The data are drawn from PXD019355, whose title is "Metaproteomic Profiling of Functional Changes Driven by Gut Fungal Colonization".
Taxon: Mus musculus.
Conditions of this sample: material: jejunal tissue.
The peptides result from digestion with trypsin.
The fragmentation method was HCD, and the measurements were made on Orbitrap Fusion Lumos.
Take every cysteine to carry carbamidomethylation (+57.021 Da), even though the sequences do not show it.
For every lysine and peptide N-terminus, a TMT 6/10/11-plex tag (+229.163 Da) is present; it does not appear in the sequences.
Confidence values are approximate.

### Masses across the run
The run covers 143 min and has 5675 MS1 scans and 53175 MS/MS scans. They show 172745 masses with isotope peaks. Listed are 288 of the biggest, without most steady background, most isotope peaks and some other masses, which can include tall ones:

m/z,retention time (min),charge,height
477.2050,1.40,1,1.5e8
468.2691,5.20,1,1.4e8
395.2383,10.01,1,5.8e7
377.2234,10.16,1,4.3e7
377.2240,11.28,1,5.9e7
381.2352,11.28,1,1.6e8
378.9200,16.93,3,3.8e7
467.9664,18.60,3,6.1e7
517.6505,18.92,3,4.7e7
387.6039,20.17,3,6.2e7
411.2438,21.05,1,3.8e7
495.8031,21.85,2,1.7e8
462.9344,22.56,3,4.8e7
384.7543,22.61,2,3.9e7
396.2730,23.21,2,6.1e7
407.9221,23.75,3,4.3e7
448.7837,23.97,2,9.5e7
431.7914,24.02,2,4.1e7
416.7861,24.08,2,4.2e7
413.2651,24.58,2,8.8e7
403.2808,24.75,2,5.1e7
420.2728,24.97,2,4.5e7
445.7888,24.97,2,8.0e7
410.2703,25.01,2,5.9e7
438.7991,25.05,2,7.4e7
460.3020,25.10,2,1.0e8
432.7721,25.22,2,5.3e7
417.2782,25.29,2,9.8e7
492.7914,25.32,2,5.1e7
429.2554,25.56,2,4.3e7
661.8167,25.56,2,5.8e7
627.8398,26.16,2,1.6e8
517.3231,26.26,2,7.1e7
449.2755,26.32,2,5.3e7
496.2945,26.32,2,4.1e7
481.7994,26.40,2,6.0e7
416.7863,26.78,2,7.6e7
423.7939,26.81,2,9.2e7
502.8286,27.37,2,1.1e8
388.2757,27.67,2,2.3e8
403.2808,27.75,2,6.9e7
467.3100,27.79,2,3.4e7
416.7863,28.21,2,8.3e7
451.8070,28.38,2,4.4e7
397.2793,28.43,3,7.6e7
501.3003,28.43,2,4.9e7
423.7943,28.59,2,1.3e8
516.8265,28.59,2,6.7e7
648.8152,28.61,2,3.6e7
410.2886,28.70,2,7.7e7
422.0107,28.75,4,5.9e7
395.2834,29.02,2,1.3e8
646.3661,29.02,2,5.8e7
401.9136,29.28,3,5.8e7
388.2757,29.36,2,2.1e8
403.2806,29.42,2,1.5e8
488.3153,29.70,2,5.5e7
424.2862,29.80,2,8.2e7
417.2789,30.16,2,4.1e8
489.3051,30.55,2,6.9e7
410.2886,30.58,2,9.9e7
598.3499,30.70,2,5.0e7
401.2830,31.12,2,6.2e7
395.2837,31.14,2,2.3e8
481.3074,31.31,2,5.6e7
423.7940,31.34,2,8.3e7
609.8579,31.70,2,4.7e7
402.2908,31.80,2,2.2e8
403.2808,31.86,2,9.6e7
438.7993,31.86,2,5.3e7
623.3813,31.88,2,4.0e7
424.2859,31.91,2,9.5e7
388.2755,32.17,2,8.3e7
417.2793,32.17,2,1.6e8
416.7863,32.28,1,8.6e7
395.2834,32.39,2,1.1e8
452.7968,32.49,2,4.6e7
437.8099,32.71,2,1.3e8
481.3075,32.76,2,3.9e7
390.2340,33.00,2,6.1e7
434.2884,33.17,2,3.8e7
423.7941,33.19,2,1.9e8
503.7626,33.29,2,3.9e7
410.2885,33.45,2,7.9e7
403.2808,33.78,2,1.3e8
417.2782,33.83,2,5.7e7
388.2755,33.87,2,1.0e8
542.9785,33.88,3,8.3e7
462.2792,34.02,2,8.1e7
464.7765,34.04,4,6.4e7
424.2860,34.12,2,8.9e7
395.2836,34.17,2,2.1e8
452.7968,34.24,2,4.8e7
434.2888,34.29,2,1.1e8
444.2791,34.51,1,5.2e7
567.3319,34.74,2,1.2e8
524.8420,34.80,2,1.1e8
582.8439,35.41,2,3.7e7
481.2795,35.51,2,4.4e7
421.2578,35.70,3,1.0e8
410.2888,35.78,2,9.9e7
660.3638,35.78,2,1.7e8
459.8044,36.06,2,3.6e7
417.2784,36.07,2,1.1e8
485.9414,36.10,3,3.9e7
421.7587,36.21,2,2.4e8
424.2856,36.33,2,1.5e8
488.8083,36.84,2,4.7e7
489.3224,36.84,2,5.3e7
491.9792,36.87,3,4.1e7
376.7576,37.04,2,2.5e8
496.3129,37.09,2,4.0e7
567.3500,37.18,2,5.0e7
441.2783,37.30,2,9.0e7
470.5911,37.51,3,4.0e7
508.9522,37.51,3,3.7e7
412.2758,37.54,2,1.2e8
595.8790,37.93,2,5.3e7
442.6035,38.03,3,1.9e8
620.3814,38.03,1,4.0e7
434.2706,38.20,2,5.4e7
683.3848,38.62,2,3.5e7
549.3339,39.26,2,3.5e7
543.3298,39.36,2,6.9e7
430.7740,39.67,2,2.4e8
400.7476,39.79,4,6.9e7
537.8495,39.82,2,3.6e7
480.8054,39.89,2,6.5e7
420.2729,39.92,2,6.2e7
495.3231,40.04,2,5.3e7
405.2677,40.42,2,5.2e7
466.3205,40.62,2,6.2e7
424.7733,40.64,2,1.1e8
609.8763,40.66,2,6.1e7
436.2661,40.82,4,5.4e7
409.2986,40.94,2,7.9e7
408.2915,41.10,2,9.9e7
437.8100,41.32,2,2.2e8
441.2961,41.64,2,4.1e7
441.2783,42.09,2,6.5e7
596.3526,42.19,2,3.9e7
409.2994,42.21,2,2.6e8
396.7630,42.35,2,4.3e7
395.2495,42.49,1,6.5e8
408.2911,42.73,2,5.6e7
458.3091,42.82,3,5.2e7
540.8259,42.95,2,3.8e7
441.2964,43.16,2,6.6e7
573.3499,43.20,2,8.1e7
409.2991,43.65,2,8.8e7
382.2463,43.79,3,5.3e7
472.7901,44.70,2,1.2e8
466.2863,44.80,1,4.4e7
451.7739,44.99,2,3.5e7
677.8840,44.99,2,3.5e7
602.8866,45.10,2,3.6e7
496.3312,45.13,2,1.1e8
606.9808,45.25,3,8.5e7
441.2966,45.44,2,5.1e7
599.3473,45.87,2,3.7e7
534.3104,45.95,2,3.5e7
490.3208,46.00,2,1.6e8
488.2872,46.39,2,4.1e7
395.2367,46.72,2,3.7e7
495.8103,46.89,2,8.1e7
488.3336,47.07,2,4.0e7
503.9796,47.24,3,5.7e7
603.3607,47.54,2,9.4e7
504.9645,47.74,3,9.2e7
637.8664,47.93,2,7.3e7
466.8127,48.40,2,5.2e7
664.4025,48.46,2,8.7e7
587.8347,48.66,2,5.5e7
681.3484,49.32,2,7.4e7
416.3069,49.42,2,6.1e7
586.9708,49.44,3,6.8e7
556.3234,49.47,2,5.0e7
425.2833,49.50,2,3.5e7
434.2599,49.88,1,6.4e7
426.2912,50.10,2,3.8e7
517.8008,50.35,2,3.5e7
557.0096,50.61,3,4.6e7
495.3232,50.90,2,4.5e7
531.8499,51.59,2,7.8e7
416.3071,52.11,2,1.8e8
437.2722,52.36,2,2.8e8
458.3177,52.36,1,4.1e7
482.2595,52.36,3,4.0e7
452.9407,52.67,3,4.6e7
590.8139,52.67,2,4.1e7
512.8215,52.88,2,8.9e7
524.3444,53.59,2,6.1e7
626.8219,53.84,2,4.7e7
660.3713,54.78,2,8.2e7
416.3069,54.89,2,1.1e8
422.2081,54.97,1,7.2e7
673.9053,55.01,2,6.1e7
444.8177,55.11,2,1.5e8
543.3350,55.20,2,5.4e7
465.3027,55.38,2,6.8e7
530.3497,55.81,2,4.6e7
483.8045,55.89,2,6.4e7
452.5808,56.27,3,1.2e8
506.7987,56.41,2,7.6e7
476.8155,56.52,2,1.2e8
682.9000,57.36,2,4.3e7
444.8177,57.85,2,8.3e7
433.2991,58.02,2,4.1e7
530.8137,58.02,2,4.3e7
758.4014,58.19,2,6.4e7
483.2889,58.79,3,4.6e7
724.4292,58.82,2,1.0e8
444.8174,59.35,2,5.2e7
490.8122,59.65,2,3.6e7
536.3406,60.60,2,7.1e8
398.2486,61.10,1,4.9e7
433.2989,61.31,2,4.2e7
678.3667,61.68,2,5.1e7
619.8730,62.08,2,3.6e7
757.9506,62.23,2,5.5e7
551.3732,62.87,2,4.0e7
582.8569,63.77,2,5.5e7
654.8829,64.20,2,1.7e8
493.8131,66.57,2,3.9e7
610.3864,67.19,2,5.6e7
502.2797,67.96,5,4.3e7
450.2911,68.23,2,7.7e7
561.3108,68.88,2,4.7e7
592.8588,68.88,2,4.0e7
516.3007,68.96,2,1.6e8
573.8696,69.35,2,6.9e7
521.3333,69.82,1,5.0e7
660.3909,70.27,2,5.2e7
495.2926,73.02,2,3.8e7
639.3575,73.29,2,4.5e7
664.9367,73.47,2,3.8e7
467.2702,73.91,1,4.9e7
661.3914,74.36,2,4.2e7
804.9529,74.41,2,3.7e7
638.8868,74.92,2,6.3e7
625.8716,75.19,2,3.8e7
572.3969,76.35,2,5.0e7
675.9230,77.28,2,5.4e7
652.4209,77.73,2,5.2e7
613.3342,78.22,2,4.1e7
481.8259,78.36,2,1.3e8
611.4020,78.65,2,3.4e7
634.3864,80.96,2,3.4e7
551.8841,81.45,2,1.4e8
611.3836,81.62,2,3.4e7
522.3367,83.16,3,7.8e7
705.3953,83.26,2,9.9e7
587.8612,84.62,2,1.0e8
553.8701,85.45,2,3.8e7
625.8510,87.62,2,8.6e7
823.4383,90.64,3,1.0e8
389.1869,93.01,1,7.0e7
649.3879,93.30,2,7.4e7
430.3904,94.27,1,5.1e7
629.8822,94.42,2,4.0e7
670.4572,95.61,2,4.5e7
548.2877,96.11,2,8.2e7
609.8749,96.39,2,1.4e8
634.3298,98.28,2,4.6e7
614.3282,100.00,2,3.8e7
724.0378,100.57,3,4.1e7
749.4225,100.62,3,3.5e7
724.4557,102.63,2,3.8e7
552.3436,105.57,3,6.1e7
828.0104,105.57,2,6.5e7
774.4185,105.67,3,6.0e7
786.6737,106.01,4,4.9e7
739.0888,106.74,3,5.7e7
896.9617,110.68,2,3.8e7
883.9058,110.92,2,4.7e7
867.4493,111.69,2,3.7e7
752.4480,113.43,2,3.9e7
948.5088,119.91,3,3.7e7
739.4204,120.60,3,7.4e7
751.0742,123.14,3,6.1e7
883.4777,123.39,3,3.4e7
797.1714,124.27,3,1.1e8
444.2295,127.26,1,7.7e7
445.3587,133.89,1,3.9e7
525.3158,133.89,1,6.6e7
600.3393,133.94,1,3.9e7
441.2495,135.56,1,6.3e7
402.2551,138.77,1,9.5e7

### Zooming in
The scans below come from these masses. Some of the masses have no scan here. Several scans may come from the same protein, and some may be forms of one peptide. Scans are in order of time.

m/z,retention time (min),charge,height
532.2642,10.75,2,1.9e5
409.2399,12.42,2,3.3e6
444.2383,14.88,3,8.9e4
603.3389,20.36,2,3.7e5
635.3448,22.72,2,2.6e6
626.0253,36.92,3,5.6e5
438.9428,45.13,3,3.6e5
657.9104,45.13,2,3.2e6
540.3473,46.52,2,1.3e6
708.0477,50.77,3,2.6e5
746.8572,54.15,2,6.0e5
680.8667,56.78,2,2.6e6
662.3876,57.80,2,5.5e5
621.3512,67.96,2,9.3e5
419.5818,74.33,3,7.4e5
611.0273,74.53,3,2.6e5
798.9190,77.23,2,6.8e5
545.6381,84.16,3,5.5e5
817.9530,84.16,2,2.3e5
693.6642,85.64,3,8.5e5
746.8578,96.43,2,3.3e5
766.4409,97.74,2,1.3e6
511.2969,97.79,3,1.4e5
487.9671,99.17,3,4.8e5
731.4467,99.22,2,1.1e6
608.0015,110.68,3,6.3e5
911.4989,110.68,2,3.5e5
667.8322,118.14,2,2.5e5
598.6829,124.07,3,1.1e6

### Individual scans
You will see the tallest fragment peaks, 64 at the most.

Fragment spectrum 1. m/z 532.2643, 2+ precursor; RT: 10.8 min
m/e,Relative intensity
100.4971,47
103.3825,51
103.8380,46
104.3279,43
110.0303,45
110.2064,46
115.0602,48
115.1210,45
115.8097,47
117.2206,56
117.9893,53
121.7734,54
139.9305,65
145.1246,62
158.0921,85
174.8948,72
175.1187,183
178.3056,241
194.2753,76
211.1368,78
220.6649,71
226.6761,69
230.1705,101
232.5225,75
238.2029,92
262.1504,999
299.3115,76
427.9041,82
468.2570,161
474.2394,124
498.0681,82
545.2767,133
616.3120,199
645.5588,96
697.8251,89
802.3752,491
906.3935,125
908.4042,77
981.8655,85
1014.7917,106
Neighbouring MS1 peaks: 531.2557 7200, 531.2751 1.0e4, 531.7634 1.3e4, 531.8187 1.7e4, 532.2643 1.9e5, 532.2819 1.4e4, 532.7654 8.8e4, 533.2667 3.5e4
Suggested sequence: DEAAADSR
Assignment confidence: confident
Interpreted peaks: 158.0921 -> y1-NH3+; 175.1187 -> y1+; 230.1705 -> whole tag; 262.1504 -> y2+; 474.2394 -> b2+; 545.2767 -> b3+; 616.3120 -> b4+; 802.3752 -> b6+

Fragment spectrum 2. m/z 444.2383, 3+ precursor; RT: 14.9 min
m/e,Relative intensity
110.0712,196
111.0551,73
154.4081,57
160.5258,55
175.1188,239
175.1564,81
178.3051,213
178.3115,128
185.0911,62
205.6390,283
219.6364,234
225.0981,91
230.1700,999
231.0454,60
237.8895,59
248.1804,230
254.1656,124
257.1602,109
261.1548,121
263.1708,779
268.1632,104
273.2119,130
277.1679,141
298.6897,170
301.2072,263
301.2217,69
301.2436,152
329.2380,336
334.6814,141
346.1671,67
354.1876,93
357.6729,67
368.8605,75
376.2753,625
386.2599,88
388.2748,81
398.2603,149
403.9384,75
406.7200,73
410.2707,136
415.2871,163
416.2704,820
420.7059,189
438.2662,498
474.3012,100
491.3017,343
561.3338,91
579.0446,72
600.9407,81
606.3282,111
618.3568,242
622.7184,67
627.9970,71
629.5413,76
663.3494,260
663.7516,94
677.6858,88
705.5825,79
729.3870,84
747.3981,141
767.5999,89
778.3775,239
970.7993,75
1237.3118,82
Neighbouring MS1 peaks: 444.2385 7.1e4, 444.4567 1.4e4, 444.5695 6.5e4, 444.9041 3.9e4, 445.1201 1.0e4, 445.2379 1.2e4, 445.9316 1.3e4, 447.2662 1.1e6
Suggested sequence: VSHDGDDK
Assignment confidence: confident
Interpreted peaks: 110.0712 -> imm H; 230.1700 -> whole tag; 268.1632 -> b3-H2O++; 277.1679 -> b3++; 301.2436 -> a1+; 329.2380 -> b1+; 334.6814 -> b4++; 354.1876 -> b5-H2O++; 376.2753 -> y1+; 388.2748 -> a2+; 398.2603 -> b2-H2O+; 416.2704 -> b2+; 420.7059 -> b6++; 491.3017 -> y2+; 606.3282 -> y3+; 663.3494 -> y4+; 778.3775 -> y5+

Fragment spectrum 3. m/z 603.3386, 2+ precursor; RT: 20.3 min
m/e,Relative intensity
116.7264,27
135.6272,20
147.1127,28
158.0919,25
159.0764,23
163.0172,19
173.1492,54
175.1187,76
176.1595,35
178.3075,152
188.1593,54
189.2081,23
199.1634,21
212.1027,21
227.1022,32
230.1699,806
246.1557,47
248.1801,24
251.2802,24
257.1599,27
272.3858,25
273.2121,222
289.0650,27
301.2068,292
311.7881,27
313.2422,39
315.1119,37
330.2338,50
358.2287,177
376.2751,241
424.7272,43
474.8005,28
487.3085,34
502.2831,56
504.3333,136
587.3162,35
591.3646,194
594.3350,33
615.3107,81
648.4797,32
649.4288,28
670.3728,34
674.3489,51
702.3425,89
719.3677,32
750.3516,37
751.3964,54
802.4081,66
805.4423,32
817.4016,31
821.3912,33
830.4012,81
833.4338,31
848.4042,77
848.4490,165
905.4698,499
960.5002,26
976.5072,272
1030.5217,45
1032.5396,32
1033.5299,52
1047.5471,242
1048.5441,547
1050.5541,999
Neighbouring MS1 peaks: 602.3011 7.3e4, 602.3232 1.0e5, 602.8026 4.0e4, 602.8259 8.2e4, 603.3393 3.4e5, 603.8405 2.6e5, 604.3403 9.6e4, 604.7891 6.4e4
Suggested sequence: AGPCSQK
Assignment confidence: confident
Interpreted peaks: 230.1699 -> whole tag; 273.2121 -> a1+; 301.2068 -> b1+; 315.1119 -> internal GPC; 330.2338 -> a2+; 358.2287 -> b2+; 376.2751 -> y1+; 424.7272 -> y5++; 487.3085 -> y2-NH3+; 504.3333 -> y2+; 587.3162 -> a4+; 591.3646 -> y3+; 594.3350 -> precursor-H2O++; 615.3107 -> b4+; 674.3489 -> a5+; 702.3425 -> b5+; 751.3964 -> y4+; 802.4081 -> a6+; 830.4012 -> b6+; 848.4490 -> y5+; 905.4698 -> y6+

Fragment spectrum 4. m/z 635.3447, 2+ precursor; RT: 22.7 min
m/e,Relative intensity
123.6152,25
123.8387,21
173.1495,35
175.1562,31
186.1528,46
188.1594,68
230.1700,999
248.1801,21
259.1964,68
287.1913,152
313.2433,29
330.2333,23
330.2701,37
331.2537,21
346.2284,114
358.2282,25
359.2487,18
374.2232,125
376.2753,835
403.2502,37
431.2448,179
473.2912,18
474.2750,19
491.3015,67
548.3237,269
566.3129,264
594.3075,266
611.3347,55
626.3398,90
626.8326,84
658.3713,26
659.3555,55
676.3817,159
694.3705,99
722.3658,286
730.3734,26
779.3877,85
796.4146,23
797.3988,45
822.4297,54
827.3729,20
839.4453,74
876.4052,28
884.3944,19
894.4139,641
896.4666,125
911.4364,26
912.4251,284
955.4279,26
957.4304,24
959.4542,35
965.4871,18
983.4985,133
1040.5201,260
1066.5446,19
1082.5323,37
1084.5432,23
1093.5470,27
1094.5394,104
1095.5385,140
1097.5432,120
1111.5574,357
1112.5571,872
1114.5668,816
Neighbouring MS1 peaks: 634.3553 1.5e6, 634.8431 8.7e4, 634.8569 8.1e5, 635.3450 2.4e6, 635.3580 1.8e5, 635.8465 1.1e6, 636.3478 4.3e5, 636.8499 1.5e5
Suggested sequence: GSGYQGDK
Assignment confidence: confident
Interpreted peaks: 230.1700 -> whole tag; 259.1964 -> a1+; 287.1913 -> b1+; 346.2284 -> a2+; 359.2487 -> y1-NH3+; 374.2232 -> b2+; 376.2753 -> y1+; 403.2502 -> a3+; 431.2448 -> b3+; 473.2912 -> y2-H2O+; 474.2750 -> y2-NH3+; 491.3015 -> y2+; 548.3237 -> y3+; 566.3129 -> a4+; 594.3075 -> b4+; 626.3398 -> precursor-H2O++; 626.8326 -> precursor-NH3++; 658.3713 -> y4-H2O+; 659.3555 -> y4-NH3+; 676.3817 -> y4+; 694.3705 -> a5+; 722.3658 -> b5+; 779.3877 -> b6+; 839.4453 -> y5+; 876.4052 -> b7-H2O+; 894.4139 -> b7+; 896.4666 -> y6+; 965.4871 -> y7-H2O+; 983.4985 -> y7+

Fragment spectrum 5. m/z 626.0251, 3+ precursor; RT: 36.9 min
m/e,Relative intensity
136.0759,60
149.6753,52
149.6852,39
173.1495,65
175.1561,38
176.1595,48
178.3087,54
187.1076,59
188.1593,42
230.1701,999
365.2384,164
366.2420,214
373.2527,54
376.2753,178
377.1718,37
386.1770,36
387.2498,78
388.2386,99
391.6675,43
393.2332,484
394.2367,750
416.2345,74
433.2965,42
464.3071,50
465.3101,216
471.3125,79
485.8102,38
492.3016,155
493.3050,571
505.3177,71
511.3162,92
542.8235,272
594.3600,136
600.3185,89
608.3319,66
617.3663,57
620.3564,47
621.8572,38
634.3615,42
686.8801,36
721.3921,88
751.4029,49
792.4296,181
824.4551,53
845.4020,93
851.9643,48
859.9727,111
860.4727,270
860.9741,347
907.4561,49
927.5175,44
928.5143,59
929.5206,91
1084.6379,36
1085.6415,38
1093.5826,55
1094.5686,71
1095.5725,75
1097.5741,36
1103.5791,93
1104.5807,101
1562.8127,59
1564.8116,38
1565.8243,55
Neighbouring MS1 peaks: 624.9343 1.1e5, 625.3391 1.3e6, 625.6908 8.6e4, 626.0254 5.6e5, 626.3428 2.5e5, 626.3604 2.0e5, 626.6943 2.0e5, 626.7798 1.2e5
Suggested sequence: GEKPVDASEEK
Assignment confidence: confident
Interpreted peaks: 230.1701 -> whole tag; 376.2753 -> y1+; 387.2498 -> b3++; 388.2386 -> a2+; 416.2345 -> b2+; 505.3177 -> y2+; 542.8235 -> b6++; 621.8572 -> b8++; 634.3615 -> y3+; 721.3921 -> y4+; 792.4296 -> y5+; 907.4561 -> y6+; 1084.6379 -> b6+; 1085.6415 -> b6+ M+1; 1103.5791 -> y8+; 1104.5807 -> y8+ M+1

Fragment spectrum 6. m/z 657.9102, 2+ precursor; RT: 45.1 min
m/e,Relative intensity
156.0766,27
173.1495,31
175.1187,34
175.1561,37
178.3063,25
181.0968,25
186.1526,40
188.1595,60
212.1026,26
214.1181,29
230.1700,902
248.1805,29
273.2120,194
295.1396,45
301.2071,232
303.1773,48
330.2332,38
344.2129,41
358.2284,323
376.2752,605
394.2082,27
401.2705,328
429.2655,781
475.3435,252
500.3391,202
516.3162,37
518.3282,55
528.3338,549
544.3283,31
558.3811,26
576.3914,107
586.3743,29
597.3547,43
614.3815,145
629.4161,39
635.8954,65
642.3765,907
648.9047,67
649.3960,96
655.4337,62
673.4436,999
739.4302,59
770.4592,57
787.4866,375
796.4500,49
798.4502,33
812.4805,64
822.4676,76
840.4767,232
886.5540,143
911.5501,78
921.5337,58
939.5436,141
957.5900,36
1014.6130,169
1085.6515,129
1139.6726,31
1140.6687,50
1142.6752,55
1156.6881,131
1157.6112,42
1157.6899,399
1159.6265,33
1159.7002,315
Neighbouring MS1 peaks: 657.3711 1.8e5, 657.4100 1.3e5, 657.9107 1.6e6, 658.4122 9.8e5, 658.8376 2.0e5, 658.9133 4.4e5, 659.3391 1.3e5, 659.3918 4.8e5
Suggested sequence: AGAVNPTVK
Assignment confidence: confident
Interpreted peaks: 212.1026 -> internal NP; 214.1181 -> internal VN; 230.1700 -> whole tag; 273.2120 -> a1+; 301.2071 -> b1+; 330.2332 -> a2+; 358.2284 -> b2+; 376.2752 -> y1+; 401.2705 -> a3+; 429.2655 -> b3+; 475.3435 -> y2+; 500.3391 -> a4+; 528.3338 -> b4+; 558.3811 -> y3-H2O+; 576.3914 -> y3+; 614.3815 -> a5+; 642.3765 -> b5+; 648.9047 -> precursor-H2O++; 649.3960 -> precursor-NH3++; 655.4337 -> y4-H2O+; 673.4436 -> y4+; 739.4302 -> b6+; 770.4592 -> y5-NH3+; 787.4866 -> y5+; 812.4805 -> a7+; 822.4676 -> b7-H2O+; 840.4767 -> b7+; 886.5540 -> y6+; 911.5501 -> a8+; 921.5337 -> b8-H2O+; 939.5436 -> b8+; 957.5900 -> y7+; 1014.6130 -> y8+

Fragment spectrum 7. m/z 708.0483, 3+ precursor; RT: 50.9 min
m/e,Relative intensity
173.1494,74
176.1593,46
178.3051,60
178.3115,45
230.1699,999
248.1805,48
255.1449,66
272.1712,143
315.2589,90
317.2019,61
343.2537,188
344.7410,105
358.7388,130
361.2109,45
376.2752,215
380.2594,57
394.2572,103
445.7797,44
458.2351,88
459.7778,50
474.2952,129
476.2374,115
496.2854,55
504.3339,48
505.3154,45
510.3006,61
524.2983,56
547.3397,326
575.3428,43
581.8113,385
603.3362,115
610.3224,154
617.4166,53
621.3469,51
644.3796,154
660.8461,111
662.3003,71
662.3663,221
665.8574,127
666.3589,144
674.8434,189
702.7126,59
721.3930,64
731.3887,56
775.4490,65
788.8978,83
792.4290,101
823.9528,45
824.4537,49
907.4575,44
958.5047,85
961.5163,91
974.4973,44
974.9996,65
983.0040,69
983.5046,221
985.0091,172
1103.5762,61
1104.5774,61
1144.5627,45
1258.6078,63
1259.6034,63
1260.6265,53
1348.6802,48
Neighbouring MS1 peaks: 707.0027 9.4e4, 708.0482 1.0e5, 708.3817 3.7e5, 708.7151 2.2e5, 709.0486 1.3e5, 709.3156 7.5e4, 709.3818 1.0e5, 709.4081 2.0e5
Relative to scan 5, the neutral mass is about 246.07 Da heavier. Recurring here: that scan's y1+, y2+, y4+, y5+, y6+ and y8+. Moved by the same mass, divided by the ion's charge: that scan's b2+ to 662.3003 (b4+ here), b6++ to 665.8574 (b8++ here).
Suggested sequence: MDGEKPVDASEEK
Assignment confidence: fairly confident
Interpreted peaks: 230.1699 -> whole tag; 361.2109 -> b1+; 376.2752 -> y1+; 476.2374 -> b2+; 505.3154 -> y2+; 662.3003 -> b4+; 665.8574 -> b8++; 666.3589 -> b8++ M+1; 721.3930 -> y4+; 792.4290 -> y5+; 823.9528 -> y11++; 824.4537 -> y11++ M+1; 907.4575 -> y6+; 1103.5762 -> y8+; 1104.5774 -> y8+ M+1

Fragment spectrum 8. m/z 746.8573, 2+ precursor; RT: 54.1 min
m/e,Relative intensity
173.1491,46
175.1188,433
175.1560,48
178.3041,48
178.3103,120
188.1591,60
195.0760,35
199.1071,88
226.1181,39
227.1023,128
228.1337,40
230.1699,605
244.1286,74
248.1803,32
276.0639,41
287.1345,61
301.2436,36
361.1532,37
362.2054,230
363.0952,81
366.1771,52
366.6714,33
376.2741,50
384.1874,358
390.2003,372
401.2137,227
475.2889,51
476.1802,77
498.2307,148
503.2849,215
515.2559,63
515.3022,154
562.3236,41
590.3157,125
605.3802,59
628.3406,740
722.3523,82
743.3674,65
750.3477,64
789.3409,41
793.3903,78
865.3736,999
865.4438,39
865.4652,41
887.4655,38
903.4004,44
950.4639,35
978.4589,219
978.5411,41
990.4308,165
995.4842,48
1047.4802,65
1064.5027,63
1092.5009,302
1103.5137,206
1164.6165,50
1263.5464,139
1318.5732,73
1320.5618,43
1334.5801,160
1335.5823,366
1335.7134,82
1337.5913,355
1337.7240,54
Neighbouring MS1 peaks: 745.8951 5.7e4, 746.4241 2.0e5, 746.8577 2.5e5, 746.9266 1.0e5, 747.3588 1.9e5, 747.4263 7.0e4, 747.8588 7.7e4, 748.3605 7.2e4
Suggested sequence: CLSCDLNPER
Assignment confidence: confident
Interpreted peaks: 175.1188 -> y1+; 199.1071 -> internal PE-CO; 227.1023 -> internal PE; 228.1337 -> internal LN; 230.1699 -> whole tag; 276.0639 -> internal CD; 287.1345 -> y2-NH3+; 361.1532 -> internal LSC; 362.2054 -> a1+; 363.0952 -> internal SCD; 384.1874 -> y3-NH3+; 390.2003 -> b1+; 401.2137 -> y3+; 475.2889 -> a2+; 476.1802 -> internal LSCD; 498.2307 -> y4-NH3+; 503.2849 -> b2+; 515.2559 -> y4+; 562.3236 -> a3+; 590.3157 -> b3+; 628.3406 -> y5+; 722.3523 -> a4+; 743.3674 -> y6+; 750.3477 -> b4+; 865.3736 -> b5+; 903.4004 -> y7+; 950.4639 -> a6+; 978.4589 -> b6+; 990.4308 -> y8+; 1064.5027 -> a7+; 1092.5009 -> b7+; 1103.5137 -> y9+

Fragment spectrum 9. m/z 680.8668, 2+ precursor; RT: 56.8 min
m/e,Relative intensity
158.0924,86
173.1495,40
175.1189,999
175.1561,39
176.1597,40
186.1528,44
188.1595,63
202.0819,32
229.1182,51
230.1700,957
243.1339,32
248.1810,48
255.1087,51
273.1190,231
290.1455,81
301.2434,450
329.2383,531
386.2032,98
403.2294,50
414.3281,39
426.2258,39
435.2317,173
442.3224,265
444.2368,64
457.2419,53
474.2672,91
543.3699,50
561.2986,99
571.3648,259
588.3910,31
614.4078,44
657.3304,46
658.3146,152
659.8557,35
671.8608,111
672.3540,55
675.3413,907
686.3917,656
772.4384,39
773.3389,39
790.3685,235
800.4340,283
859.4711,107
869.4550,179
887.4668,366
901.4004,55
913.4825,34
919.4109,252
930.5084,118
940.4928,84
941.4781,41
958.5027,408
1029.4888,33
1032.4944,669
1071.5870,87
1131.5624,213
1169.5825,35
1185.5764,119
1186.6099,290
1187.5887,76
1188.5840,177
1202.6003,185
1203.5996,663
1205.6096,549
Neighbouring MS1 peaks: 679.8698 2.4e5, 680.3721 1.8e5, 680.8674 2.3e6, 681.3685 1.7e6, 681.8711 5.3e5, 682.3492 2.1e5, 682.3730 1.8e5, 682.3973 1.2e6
Suggested sequence: VLEDNSALDR
Assignment confidence: confident
Interpreted peaks: 158.0924 -> y1-NH3+; 175.1189 -> y1+; 202.0819 -> internal NS; 229.1182 -> internal LD; 230.1700 -> whole tag; 243.1339 -> internal LE; 273.1190 -> y2-NH3+; 290.1455 -> y2+; 301.2434 -> a1+; 329.2383 -> b1+; 386.2032 -> y3-NH3+; 403.2294 -> y3+; 414.3281 -> a2+; 442.3224 -> b2+; 457.2419 -> y4-NH3+; 474.2672 -> y4+; 543.3699 -> a3+; 561.2986 -> y5+; 571.3648 -> b3+; 657.3304 -> y6-H2O+; 658.3146 -> y6-NH3+; 671.8608 -> precursor-H2O++; 672.3540 -> precursor-NH3++; 675.3413 -> y6+; 686.3917 -> b4+; 772.4384 -> a5+; 773.3389 -> y7-NH3+; 790.3685 -> y7+; 800.4340 -> b5+; 859.4711 -> a6+; 869.4550 -> b6-H2O+; 887.4668 -> b6+; 901.4004 -> y8-H2O+; 919.4109 -> y8+; 930.5084 -> a7+; 940.4928 -> b7-H2O+; 941.4781 -> b7-NH3+; 958.5027 -> b7+; 1032.4944 -> y9+; 1071.5870 -> b8+; 1169.5825 -> b9-NH3+; 1186.6099 -> b9+

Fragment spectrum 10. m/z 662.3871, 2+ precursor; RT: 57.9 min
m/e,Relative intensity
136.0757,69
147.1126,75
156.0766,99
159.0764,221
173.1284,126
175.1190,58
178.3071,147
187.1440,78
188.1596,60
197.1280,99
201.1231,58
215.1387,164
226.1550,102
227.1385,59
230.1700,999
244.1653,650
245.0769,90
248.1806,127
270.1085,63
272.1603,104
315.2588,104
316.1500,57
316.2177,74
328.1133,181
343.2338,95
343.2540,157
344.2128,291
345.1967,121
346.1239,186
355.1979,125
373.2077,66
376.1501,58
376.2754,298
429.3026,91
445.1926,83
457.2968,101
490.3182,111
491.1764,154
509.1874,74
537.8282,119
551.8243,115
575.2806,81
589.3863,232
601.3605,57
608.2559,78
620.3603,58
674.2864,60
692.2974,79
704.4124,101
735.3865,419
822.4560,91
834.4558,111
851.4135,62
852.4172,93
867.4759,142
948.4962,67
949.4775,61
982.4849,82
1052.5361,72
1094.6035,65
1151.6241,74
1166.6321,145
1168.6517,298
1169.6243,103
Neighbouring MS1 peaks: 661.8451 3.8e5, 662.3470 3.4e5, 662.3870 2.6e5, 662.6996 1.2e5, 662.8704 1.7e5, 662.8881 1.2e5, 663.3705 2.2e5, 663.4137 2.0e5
Suggested sequence: NIYDVNK
Assignment confidence: confident
Interpreted peaks: 136.0757 -> imm Y; 230.1700 -> whole tag; 316.2177 -> a1+; 344.2128 -> b1+; 376.2754 -> y1+; 429.3026 -> a2+; 457.2968 -> b2+; 490.3182 -> y2+; 589.3863 -> y3+; 620.3603 -> b3+; 704.4124 -> y4+; 735.3865 -> b4+; 834.4558 -> b5+; 867.4759 -> y5+; 948.4962 -> b6+

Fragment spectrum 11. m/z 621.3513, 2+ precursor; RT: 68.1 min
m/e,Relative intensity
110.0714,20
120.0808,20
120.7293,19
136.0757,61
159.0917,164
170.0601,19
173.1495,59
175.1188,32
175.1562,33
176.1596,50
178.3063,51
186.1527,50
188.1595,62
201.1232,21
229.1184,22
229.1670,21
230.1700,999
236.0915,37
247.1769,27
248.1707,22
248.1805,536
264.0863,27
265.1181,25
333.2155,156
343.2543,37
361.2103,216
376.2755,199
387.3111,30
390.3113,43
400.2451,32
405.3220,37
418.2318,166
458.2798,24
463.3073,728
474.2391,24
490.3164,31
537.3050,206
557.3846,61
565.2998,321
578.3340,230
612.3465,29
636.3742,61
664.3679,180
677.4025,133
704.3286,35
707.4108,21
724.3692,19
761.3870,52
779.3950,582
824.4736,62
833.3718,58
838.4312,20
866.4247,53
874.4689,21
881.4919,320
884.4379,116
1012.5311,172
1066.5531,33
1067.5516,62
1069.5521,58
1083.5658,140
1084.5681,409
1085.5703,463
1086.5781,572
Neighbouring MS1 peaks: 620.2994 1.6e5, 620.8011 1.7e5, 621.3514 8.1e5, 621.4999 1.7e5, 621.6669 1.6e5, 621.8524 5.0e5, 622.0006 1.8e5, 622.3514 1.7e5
Suggested sequence: MGFVDSK
Assignment confidence: confident
Interpreted peaks: 120.0808 -> imm F; 230.1700 -> whole tag; 333.2155 -> a1+; 361.2103 -> b1+; 376.2755 -> y1+; 418.2318 -> b2+; 463.3073 -> y2+; 537.3050 -> a3+; 565.2998 -> b3+; 578.3340 -> y3+; 612.3465 -> precursor-H2O++; 636.3742 -> a4+; 664.3679 -> b4+; 677.4025 -> y4+; 761.3870 -> b5-H2O+; 779.3950 -> b5+; 824.4736 -> y5+; 838.4312 -> a6+; 866.4247 -> b6+; 881.4919 -> y6+

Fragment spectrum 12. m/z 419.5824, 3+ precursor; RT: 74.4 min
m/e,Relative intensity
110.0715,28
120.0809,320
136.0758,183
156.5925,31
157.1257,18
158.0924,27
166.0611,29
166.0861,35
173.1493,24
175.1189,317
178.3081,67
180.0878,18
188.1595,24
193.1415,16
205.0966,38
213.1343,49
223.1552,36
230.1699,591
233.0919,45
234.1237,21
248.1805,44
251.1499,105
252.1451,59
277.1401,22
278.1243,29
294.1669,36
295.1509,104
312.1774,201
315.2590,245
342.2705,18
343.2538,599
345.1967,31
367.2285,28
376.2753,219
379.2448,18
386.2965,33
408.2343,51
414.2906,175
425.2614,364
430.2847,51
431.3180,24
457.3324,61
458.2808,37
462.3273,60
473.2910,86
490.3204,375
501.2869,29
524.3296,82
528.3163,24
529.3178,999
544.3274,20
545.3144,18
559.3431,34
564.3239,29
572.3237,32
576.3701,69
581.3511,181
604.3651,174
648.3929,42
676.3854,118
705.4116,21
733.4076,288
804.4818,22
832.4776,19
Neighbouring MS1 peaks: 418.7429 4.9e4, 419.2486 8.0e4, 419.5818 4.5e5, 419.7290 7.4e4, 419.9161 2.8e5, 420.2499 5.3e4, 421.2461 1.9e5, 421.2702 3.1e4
Suggested sequence: LADFGVLHR
Assignment confidence: confident
Interpreted peaks: 110.0715 -> imm H; 120.0809 -> imm F; 156.5925 -> y2++; 158.0924 -> y1-NH3+; 175.1189 -> y1+; 205.0966 -> internal FG; 213.1343 -> y3++; 223.1552 -> internal LH-CO; 230.1699 -> whole tag; 251.1499 -> internal LH; 294.1669 -> y2-H2O+; 295.1509 -> y2-NH3+; 312.1774 -> y2+; 315.2590 -> a1+; 343.2538 -> b1+; 386.2965 -> a2+; 408.2343 -> y3-NH3+; 414.2906 -> b2+; 425.2614 -> y3+; 524.3296 -> y4+; 529.3178 -> b3+; 564.3239 -> y5-NH3+; 581.3511 -> y5+; 648.3929 -> a4+; 676.3854 -> b4+; 705.4116 -> a5+; 733.4076 -> b5+; 804.4818 -> a6+; 832.4776 -> b6+

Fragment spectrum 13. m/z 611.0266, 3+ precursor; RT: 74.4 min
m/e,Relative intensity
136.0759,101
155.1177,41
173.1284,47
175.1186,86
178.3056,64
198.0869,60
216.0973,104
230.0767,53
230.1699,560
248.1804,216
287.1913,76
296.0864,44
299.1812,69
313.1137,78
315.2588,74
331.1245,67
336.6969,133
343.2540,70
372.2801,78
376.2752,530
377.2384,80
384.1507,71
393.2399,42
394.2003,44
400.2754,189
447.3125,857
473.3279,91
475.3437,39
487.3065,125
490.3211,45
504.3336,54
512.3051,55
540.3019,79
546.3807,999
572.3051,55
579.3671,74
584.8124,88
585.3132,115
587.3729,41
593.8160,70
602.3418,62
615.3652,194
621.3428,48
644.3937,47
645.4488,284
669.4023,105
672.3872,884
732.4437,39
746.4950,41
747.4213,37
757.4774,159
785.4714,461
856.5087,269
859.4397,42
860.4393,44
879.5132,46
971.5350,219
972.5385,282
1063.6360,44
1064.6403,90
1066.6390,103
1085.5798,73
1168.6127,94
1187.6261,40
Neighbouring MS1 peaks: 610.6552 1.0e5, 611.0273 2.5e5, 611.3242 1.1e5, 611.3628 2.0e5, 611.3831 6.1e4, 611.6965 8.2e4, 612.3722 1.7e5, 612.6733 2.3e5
Suggested sequence: GISQGLADNTVVAK
Assignment confidence: confident
Interpreted peaks: 198.0869 -> internal SQ-H2O; 216.0973 -> internal SQ; 230.0767 -> internal DN; 230.1699 -> whole tag; 287.1913 -> b1+; 313.1137 -> internal DNT-H2O; 331.1245 -> internal DNT; 372.2801 -> a2+; 376.2752 -> y1+; 400.2754 -> b2+; 447.3125 -> y2+; 487.3065 -> b3+; 546.3807 -> y3+; 587.3729 -> a4+; 615.3652 -> b4+; 644.3937 -> a5+; 645.4488 -> y4+; 672.3872 -> b5+; 746.4950 -> y5+; 757.4774 -> a6+; 785.4714 -> b6+; 856.5087 -> b7+; 971.5350 -> b8+; 1085.5798 -> b9+; 1168.6127 -> b10-H2O+

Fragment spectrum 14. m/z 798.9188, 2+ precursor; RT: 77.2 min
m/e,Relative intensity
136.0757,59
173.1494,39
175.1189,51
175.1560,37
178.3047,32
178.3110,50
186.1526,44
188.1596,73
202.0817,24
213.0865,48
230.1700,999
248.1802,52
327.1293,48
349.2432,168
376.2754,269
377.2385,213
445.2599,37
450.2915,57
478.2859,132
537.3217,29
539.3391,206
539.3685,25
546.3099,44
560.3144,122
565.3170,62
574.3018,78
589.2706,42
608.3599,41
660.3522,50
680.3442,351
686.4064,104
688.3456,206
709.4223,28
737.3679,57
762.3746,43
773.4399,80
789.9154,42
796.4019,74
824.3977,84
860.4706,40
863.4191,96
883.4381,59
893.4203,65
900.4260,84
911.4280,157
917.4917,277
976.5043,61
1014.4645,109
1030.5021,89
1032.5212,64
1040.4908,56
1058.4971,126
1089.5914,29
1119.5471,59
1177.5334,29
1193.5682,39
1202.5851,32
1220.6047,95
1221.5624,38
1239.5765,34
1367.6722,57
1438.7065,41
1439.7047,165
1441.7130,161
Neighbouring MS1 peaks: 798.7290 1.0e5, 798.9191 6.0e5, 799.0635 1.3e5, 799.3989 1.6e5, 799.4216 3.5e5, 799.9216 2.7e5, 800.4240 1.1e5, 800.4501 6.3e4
Suggested sequence: FTSDGSSFYK
Assignment confidence: confident
Interpreted peaks: 136.0757 -> imm Y; 230.1700 -> whole tag; 349.2432 -> a1+; 376.2754 -> y1+; 377.2385 -> b1+; 450.2915 -> a2+; 478.2859 -> b2+; 537.3217 -> a3+; 539.3391 -> y2+; 565.3170 -> b3+; 680.3442 -> b4+; 686.4064 -> y3+; 737.3679 -> b5+; 773.4399 -> y4+; 789.9154 -> precursor-H2O++; 796.4019 -> a6+; 824.3977 -> b6+; 860.4706 -> y5+; 883.4381 -> a7+; 893.4203 -> b7-H2O+; 911.4280 -> b7+; 917.4917 -> y6+; 1030.5021 -> a8+; 1032.5212 -> y7+; 1040.4908 -> b8-H2O+; 1058.4971 -> b8+; 1119.5471 -> y8+; 1193.5682 -> a9+; 1202.5851 -> y9-H2O+; 1220.6047 -> y9+; 1221.5624 -> b9+

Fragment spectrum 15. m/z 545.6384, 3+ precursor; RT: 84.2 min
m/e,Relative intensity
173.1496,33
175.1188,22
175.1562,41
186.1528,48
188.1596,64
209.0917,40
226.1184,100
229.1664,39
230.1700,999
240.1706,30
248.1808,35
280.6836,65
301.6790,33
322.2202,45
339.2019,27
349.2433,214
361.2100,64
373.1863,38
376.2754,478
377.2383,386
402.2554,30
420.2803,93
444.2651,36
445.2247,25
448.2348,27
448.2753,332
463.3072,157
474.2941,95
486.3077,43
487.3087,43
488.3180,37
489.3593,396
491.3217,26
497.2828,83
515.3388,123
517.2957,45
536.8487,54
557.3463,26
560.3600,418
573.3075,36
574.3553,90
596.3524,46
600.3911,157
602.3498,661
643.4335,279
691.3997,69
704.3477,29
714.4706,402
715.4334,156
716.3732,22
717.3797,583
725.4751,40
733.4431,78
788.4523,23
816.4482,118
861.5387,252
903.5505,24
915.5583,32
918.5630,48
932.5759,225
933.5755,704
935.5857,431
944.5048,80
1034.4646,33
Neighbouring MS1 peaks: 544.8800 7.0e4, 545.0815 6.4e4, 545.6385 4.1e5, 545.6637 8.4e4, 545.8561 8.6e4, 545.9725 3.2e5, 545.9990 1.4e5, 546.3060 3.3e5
Suggested sequence: MLQDVQMPSK
Assignment confidence: confident
Interpreted peaks: 230.1700 -> whole tag; 280.6836 -> y3++; 361.2100 -> b1+; 376.2754 -> y1+; 463.3072 -> y2+; 474.2941 -> b2+; 560.3600 -> y3+; 574.3553 -> a3+; 602.3498 -> b3+; 691.3997 -> y4+; 717.3797 -> b4+; 788.4523 -> a5+; 816.4482 -> b5+; 944.5048 -> b6+

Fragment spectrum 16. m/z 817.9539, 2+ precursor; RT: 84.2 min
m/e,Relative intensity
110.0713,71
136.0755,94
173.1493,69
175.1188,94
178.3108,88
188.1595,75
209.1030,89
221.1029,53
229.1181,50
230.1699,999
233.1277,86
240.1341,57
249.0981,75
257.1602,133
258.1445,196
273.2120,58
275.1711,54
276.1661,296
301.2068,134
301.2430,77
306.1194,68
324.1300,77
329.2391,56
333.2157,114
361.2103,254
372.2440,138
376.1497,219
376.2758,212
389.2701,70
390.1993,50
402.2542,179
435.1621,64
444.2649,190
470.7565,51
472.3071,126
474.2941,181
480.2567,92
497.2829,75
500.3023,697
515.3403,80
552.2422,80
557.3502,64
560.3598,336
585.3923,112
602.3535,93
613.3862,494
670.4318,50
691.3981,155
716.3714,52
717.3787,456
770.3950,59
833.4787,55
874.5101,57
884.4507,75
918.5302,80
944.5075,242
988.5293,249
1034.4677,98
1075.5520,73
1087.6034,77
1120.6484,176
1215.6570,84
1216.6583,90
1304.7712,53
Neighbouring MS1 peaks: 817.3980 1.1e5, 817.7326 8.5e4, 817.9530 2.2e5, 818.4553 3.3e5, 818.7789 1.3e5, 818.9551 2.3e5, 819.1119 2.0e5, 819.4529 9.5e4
The same neutral mass as scan 15, at another charge and at about the same time. Shared peaks include scan 15's b1+, b2+, b3+, b4+, b6+, y1+, y3+ and y4+.
Suggested sequence: MLQDVQMPSK
Assignment confidence: confident
Interpreted peaks: 230.1699 -> whole tag; 333.2157 -> a1+; 361.2103 -> b1+; 376.2758 -> y1+; 474.2941 -> b2+; 560.3598 -> y3+; 602.3535 -> b3+; 691.3981 -> y4+; 717.3787 -> b4+; 918.5302 -> y6+; 944.5075 -> b6+; 1075.5520 -> b7+

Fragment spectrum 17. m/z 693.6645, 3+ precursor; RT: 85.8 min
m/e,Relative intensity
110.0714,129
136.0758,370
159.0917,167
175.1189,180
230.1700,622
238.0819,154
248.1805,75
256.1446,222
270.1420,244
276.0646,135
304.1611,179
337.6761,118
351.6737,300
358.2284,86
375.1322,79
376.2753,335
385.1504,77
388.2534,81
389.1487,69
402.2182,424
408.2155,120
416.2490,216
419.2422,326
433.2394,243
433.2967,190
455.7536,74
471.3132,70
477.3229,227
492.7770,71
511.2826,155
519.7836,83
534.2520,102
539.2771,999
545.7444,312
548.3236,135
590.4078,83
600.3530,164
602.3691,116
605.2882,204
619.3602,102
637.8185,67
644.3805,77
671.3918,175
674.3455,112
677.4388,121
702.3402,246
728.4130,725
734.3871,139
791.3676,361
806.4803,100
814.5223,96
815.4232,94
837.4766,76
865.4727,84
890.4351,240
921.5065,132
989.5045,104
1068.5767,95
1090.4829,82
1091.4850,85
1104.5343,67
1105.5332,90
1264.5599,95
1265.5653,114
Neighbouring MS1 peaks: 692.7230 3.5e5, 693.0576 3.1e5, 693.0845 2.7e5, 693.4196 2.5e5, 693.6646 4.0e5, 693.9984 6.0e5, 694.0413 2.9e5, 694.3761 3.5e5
Suggested sequence: GDHYLCDVVWATEER
Assignment confidence: confident
Interpreted peaks: 110.0714 -> imm H; 136.0758 -> imm Y; 159.0917 -> imm W; 175.1189 -> y1+; 230.1700 -> whole tag; 270.1420 -> b3++; 276.0646 -> internal CD; 304.1611 -> y2+; 351.6737 -> b4++; 375.1322 -> internal CDV; 389.1487 -> internal LCD; 402.2182 -> b2+; 408.2155 -> b5++; 511.2826 -> a3+; 534.2520 -> y4+; 539.2771 -> b3+; 545.7444 -> b7++; 605.2882 -> y5+; 674.3455 -> a4+; 702.3402 -> b4+; 791.3676 -> y6+; 815.4232 -> b5+; 890.4351 -> y7+; 989.5045 -> y8+; 1090.4829 -> b7+; 1091.4850 -> b7+ M+1; 1104.5343 -> y9+; 1105.5332 -> y9+ M+1; 1264.5599 -> y10+; 1265.5653 -> y10+ M+1

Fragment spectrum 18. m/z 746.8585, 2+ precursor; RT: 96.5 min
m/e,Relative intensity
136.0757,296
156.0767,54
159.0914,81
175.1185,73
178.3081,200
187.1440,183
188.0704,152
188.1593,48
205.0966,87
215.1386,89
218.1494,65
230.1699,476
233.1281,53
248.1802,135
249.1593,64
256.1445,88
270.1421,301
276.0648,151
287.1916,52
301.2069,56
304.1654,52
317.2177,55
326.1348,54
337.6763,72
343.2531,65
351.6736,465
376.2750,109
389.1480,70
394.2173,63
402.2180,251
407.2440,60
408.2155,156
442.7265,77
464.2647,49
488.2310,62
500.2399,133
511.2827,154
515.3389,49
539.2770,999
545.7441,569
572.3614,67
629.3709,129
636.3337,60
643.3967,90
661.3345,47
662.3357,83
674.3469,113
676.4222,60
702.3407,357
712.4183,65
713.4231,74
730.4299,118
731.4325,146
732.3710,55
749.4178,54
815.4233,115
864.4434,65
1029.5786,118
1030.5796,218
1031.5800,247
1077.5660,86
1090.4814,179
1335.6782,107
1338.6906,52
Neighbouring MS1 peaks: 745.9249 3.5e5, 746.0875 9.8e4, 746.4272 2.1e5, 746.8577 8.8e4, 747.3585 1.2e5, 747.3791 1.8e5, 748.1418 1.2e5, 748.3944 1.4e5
Compared with scan 17, this peptide measures about 586.27 Da lighter. The peaks in common include that scan's b2+, b3+, b4+, b5+, b5++, b7+ and b7++. Moved by the same mass: scan 17's y6+ to 205.0966 (y1+ here), y7+ to 304.1654 (y2+ here).
Suggested sequence: GDHYLCDVVW
Assignment confidence: confident
Interpreted peaks: 136.0757 -> imm Y; 159.0914 -> imm W; 205.0966 -> y1+; 230.1699 -> whole tag; 287.1916 -> b1+; 304.1654 -> y2+; 389.1480 -> internal LCD; 402.2180 -> b2+; 408.2155 -> b5++; 488.2310 -> b6++; 511.2827 -> a3+; 539.2770 -> b3+; 545.7441 -> b7++; 674.3469 -> a4+; 702.3407 -> b4+; 815.4233 -> b5+; 1090.4814 -> b7+

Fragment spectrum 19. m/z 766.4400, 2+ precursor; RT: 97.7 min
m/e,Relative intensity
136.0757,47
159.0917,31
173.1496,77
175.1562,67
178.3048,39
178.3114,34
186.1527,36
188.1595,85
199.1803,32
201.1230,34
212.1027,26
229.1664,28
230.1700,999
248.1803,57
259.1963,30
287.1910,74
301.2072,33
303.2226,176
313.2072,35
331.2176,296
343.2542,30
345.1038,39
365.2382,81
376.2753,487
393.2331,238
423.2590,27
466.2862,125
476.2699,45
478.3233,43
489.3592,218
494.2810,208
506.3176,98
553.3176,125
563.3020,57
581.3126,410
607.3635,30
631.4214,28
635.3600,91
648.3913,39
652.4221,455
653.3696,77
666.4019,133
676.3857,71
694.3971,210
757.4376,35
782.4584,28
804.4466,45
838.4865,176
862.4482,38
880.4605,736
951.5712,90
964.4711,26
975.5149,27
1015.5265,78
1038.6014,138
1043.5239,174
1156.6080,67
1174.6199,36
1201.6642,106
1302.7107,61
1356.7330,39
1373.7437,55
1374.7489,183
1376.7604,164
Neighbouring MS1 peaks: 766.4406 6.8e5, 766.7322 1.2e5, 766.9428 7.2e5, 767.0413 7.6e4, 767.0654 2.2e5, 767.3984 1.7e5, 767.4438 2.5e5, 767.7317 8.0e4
Suggested sequence: TYSLADYLK
Assignment confidence: confident
Interpreted peaks: 136.0757 -> imm Y; 201.1230 -> internal SL; 230.1700 -> whole tag; 303.2226 -> a1+; 331.2176 -> b1+; 376.2753 -> y1+; 466.2862 -> a2+; 476.2699 -> b2-H2O+; 489.3592 -> y2+; 494.2810 -> b2+; 553.3176 -> a3+; 563.3020 -> b3-H2O+; 581.3126 -> b3+; 652.4221 -> y3+; 666.4019 -> a4+; 676.3857 -> b4-H2O+; 694.3971 -> b4+; 757.4376 -> precursor-H2O++; 838.4865 -> y5+; 862.4482 -> b6-H2O+; 880.4605 -> b6+; 951.5712 -> y6+; 1015.5265 -> a7+; 1038.6014 -> y7+; 1043.5239 -> b7+; 1156.6080 -> b8+; 1201.6642 -> y8+

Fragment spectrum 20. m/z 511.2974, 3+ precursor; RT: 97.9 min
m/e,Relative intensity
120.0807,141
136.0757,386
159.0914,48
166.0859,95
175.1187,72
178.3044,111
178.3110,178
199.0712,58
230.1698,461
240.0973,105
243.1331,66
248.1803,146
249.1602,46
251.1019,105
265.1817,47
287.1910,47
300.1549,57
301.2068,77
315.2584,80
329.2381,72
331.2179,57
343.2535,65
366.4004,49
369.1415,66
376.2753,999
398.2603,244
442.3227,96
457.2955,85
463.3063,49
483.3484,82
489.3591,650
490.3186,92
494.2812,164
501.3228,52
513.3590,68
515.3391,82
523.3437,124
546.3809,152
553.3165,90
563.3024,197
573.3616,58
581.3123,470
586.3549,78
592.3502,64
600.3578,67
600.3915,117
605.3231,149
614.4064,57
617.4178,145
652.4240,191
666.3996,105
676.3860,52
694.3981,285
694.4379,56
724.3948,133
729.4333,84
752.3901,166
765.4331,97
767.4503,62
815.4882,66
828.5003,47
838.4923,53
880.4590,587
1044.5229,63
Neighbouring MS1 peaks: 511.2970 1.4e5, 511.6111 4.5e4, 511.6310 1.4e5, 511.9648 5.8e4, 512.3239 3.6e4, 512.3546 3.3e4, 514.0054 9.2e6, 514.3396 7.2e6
The same neutral mass as scan 19, in a different charge state and at about the same time. Recurring here: scan 19's b2+, b3+, b4+, b6+, y1+, y2+, y3+ and y5+.
Suggested sequence: TYSLADYLK
Assignment confidence: confident
Interpreted peaks: 136.0757 -> imm Y; 230.1698 -> whole tag; 251.1019 -> internal YS; 300.1549 -> internal LAD; 331.2179 -> b1+; 376.2753 -> y1+; 489.3591 -> y2+; 494.2812 -> b2+; 553.3165 -> a3+; 563.3024 -> b3-H2O+; 581.3123 -> b3+; 652.4240 -> y3+; 666.3996 -> a4+; 676.3860 -> b4-H2O+; 694.3981 -> b4+; 765.4331 -> b5+; 767.4503 -> y4+; 838.4923 -> y5+; 880.4590 -> b6+

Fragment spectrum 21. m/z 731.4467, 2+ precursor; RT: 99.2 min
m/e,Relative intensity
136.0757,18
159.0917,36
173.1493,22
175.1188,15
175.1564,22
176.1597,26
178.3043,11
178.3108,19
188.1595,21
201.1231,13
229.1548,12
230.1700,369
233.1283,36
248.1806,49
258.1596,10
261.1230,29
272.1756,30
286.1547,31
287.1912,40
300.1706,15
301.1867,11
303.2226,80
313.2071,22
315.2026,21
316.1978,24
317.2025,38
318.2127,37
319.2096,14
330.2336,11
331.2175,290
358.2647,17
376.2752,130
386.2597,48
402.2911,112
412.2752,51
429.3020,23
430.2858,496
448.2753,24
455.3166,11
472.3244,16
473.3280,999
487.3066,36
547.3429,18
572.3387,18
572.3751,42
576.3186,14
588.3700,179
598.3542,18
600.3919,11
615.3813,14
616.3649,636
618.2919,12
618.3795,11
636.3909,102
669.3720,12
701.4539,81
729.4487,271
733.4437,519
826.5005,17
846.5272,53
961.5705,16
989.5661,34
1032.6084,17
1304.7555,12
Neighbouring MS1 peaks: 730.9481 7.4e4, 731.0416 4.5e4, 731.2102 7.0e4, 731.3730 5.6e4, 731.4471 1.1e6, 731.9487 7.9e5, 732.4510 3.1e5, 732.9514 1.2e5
Suggested sequence: TVWIPYPK
Assignment confidence: confident
Interpreted peaks: 136.0757 -> imm Y; 159.0917 -> imm W; 230.1700 -> whole tag; 233.1283 -> internal PY-CO; 258.1596 -> internal VW-CO; 261.1230 -> internal PY; 272.1756 -> internal WI-CO; 286.1547 -> internal VW; 300.1706 -> internal WI; 303.2226 -> a1+; 331.2175 -> b1+; 358.2647 -> y1-H2O+; 376.2752 -> y1+; 402.2911 -> a2+; 412.2752 -> b2-H2O+; 430.2858 -> b2+; 455.3166 -> y2-H2O+; 473.3280 -> y2+; 588.3700 -> a3+; 598.3542 -> b3-H2O+; 616.3649 -> b3+; 618.3795 -> y3-H2O+; 636.3909 -> y3+; 701.4539 -> a4+; 729.4487 -> b4+; 733.4437 -> y4+; 826.5005 -> b5+; 846.5272 -> y5+; 961.5705 -> a6+; 989.5661 -> b6+; 1032.6084 -> y6+

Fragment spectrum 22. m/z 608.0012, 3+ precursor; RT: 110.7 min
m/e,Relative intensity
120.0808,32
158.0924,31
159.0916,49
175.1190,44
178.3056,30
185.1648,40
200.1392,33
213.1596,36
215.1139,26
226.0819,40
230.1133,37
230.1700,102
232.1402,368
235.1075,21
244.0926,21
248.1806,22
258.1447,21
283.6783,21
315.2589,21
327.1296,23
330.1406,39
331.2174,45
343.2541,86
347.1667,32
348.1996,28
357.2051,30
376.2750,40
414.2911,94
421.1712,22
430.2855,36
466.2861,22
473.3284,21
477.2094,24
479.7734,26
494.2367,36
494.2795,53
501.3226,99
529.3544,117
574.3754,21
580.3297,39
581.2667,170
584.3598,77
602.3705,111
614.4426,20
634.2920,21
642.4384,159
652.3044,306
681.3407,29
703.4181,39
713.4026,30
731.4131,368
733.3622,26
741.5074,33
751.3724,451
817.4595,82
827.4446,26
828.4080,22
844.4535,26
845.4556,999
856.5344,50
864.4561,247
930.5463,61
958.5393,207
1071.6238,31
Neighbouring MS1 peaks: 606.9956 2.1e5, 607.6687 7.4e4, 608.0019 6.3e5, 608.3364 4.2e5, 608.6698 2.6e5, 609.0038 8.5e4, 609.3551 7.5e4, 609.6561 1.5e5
Suggested sequence: LASTENIIVASFDGR
Assignment confidence: confident
Interpreted peaks: 120.0808 -> imm F; 158.0924 -> y1-NH3+; 175.1190 -> y1+; 185.1648 -> internal IV-CO; 213.1596 -> internal IV; 215.1139 -> y2-NH3+; 226.0819 -> internal EN-H2O; 230.1700 -> whole tag; 232.1402 -> y2+; 235.1075 -> internal SF; 244.0926 -> internal EN; 258.1447 -> internal VAS; 315.2589 -> a1+; 330.1406 -> y3-NH3+; 343.2541 -> b1+; 347.1667 -> y3+; 414.2911 -> b2+; 421.1712 -> internal ASFD; 473.3284 -> a3+; 477.2094 -> y4-NH3+; 494.2367 -> y4+; 501.3226 -> b3+; 574.3754 -> a4+; 581.2667 -> y5+; 584.3598 -> b4-H2O+; 602.3705 -> b4+; 634.2920 -> y6-H2O+; 652.3044 -> y6+; 703.4181 -> a5+; 713.4026 -> b5-H2O+; 731.4131 -> b5+; 733.3622 -> y7-H2O+; 751.3724 -> y7+; 817.4595 -> a6+; 827.4446 -> b6-H2O+; 845.4556 -> b6+; 864.4561 -> y8+; 930.5463 -> a7+; 958.5393 -> b7+; 1071.6238 -> b8+

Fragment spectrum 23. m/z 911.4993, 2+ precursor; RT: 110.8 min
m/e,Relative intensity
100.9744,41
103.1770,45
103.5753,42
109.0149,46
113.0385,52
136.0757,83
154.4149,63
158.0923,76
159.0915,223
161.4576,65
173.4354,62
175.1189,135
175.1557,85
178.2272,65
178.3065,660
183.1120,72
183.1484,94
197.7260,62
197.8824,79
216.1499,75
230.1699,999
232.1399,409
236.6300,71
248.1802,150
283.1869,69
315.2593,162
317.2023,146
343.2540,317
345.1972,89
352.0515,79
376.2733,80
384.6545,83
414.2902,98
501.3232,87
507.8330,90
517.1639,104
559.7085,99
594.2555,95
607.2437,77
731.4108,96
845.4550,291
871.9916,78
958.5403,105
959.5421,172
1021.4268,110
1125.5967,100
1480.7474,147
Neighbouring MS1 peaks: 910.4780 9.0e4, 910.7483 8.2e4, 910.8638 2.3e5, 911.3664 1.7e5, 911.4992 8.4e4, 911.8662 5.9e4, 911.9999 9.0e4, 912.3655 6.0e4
The same neutral mass as scan 22, at another charge and at about the same time. Shared peaks include scan 22's b1+, b2+, b3+, b5+, b6+, b7+, y1+ and y2+.
Suggested sequence: LASTENIIVASFDGR
Assignment confidence: confident
Interpreted peaks: 158.0923 -> y1-NH3+; 175.1189 -> y1+; 230.1699 -> whole tag; 232.1399 -> y2+; 315.2593 -> a1+; 343.2540 -> b1+; 414.2902 -> b2+; 501.3232 -> b3+; 731.4108 -> b5+; 845.4550 -> b6+; 958.5403 -> b7+

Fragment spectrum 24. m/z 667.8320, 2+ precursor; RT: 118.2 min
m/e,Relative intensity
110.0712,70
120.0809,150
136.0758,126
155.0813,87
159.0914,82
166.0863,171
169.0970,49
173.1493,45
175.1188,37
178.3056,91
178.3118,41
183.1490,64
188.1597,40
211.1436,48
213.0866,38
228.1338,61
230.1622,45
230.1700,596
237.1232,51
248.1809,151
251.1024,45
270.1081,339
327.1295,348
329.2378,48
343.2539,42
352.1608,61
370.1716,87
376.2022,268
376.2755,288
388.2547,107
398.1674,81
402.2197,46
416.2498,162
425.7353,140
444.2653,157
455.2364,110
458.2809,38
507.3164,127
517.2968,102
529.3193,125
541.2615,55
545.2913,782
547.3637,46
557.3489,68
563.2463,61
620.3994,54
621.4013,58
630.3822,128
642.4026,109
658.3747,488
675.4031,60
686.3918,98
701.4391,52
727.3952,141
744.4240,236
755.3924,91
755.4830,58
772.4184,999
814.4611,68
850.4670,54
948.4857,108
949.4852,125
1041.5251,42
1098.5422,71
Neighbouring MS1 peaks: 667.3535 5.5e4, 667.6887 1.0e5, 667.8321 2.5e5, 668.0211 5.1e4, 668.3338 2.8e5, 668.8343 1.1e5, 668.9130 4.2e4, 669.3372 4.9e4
Suggested sequence: WELNPGDGAF
Assignment confidence: confident
Interpreted peaks: 120.0809 -> imm F; 159.0914 -> imm W; 166.0863 -> y1+; 230.1700 -> whole tag; 237.1232 -> y2+; 270.1081 -> internal PGD; 327.1295 -> internal PGDG; 388.2547 -> a1+; 398.1674 -> internal PGDGA; 416.2498 -> b1+; 517.2968 -> a2+; 545.2913 -> b2+; 563.2463 -> y6+; 630.3822 -> a3+; 658.3747 -> b3+; 744.4240 -> a4+; 755.3924 -> b4-NH3+; 772.4184 -> b4+; 1041.5251 -> b7+; 1098.5422 -> b8+

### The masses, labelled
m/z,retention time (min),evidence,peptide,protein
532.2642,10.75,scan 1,DEAAADSR,Dpp4
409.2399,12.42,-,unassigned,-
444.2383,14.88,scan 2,VSHDGDDK,Tars1
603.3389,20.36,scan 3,AGPCSQK,Dpp4
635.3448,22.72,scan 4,GSGYQGDK,Dpp4
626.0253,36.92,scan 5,GEKPVDASEEK,Tars1
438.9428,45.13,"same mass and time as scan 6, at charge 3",AGAVNPTVK,Dpp4
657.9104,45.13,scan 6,AGAVNPTVK,Dpp4
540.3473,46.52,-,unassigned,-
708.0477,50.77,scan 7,MDGEKPVDASEEK,Tars1
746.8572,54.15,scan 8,CLSCDLNPER,Dpp4
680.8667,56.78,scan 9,VLEDNSALDR,Dpp4
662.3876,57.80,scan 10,NIYDVNK,Dpp4
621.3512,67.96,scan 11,MGFVDSK,Dpp4
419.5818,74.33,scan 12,LADFGVLHR,Tars1
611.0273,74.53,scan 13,GISQGLADNTVVAK,Tars1
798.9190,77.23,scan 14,FTSDGSSFYK,Dpp4
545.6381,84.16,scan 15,MLQDVQMPSK,Dpp4
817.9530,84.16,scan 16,MLQDVQMPSK,Dpp4
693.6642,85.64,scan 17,GDHYLCDVVWATEER,Dpp4
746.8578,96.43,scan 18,GDHYLCDVVW,Dpp4
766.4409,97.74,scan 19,TYSLADYLK,Dpp4
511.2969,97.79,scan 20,TYSLADYLK,Dpp4
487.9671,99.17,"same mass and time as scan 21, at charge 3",TVWIPYPK,Dpp4
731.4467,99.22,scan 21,TVWIPYPK,Dpp4
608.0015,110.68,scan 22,LASTENIIVASFDGR,Dpp4
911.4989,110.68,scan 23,LASTENIIVASFDGR,Dpp4
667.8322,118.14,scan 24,WELNPGDGAF,Tars1
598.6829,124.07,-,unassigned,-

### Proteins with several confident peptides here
- Scans 1, 3, 4, 6, 8, 9, 10, 11, 14, 15, 16, 17, 18, 19, 20, 21, 22 and 23: 15 peptides of Dipeptidyl peptidase 4 (Dpp4, P28843). These scans cover residues 31-38, 40-48, 127-133, 245-261, 290-304, 358-367, 438-447, 487-506, 542-548, 561-583 and 610-616 of its 760 residues.
- Scans 2, 5, 7, 12, 13 and 24: 6 peptides of Threonine--tRNA ligase 1, cytoplasmic (Tars1, Q9D0R2). These scans cover residues 13-25, 107-120, 433-441, 529-538 and 575-582 of its 722 residues.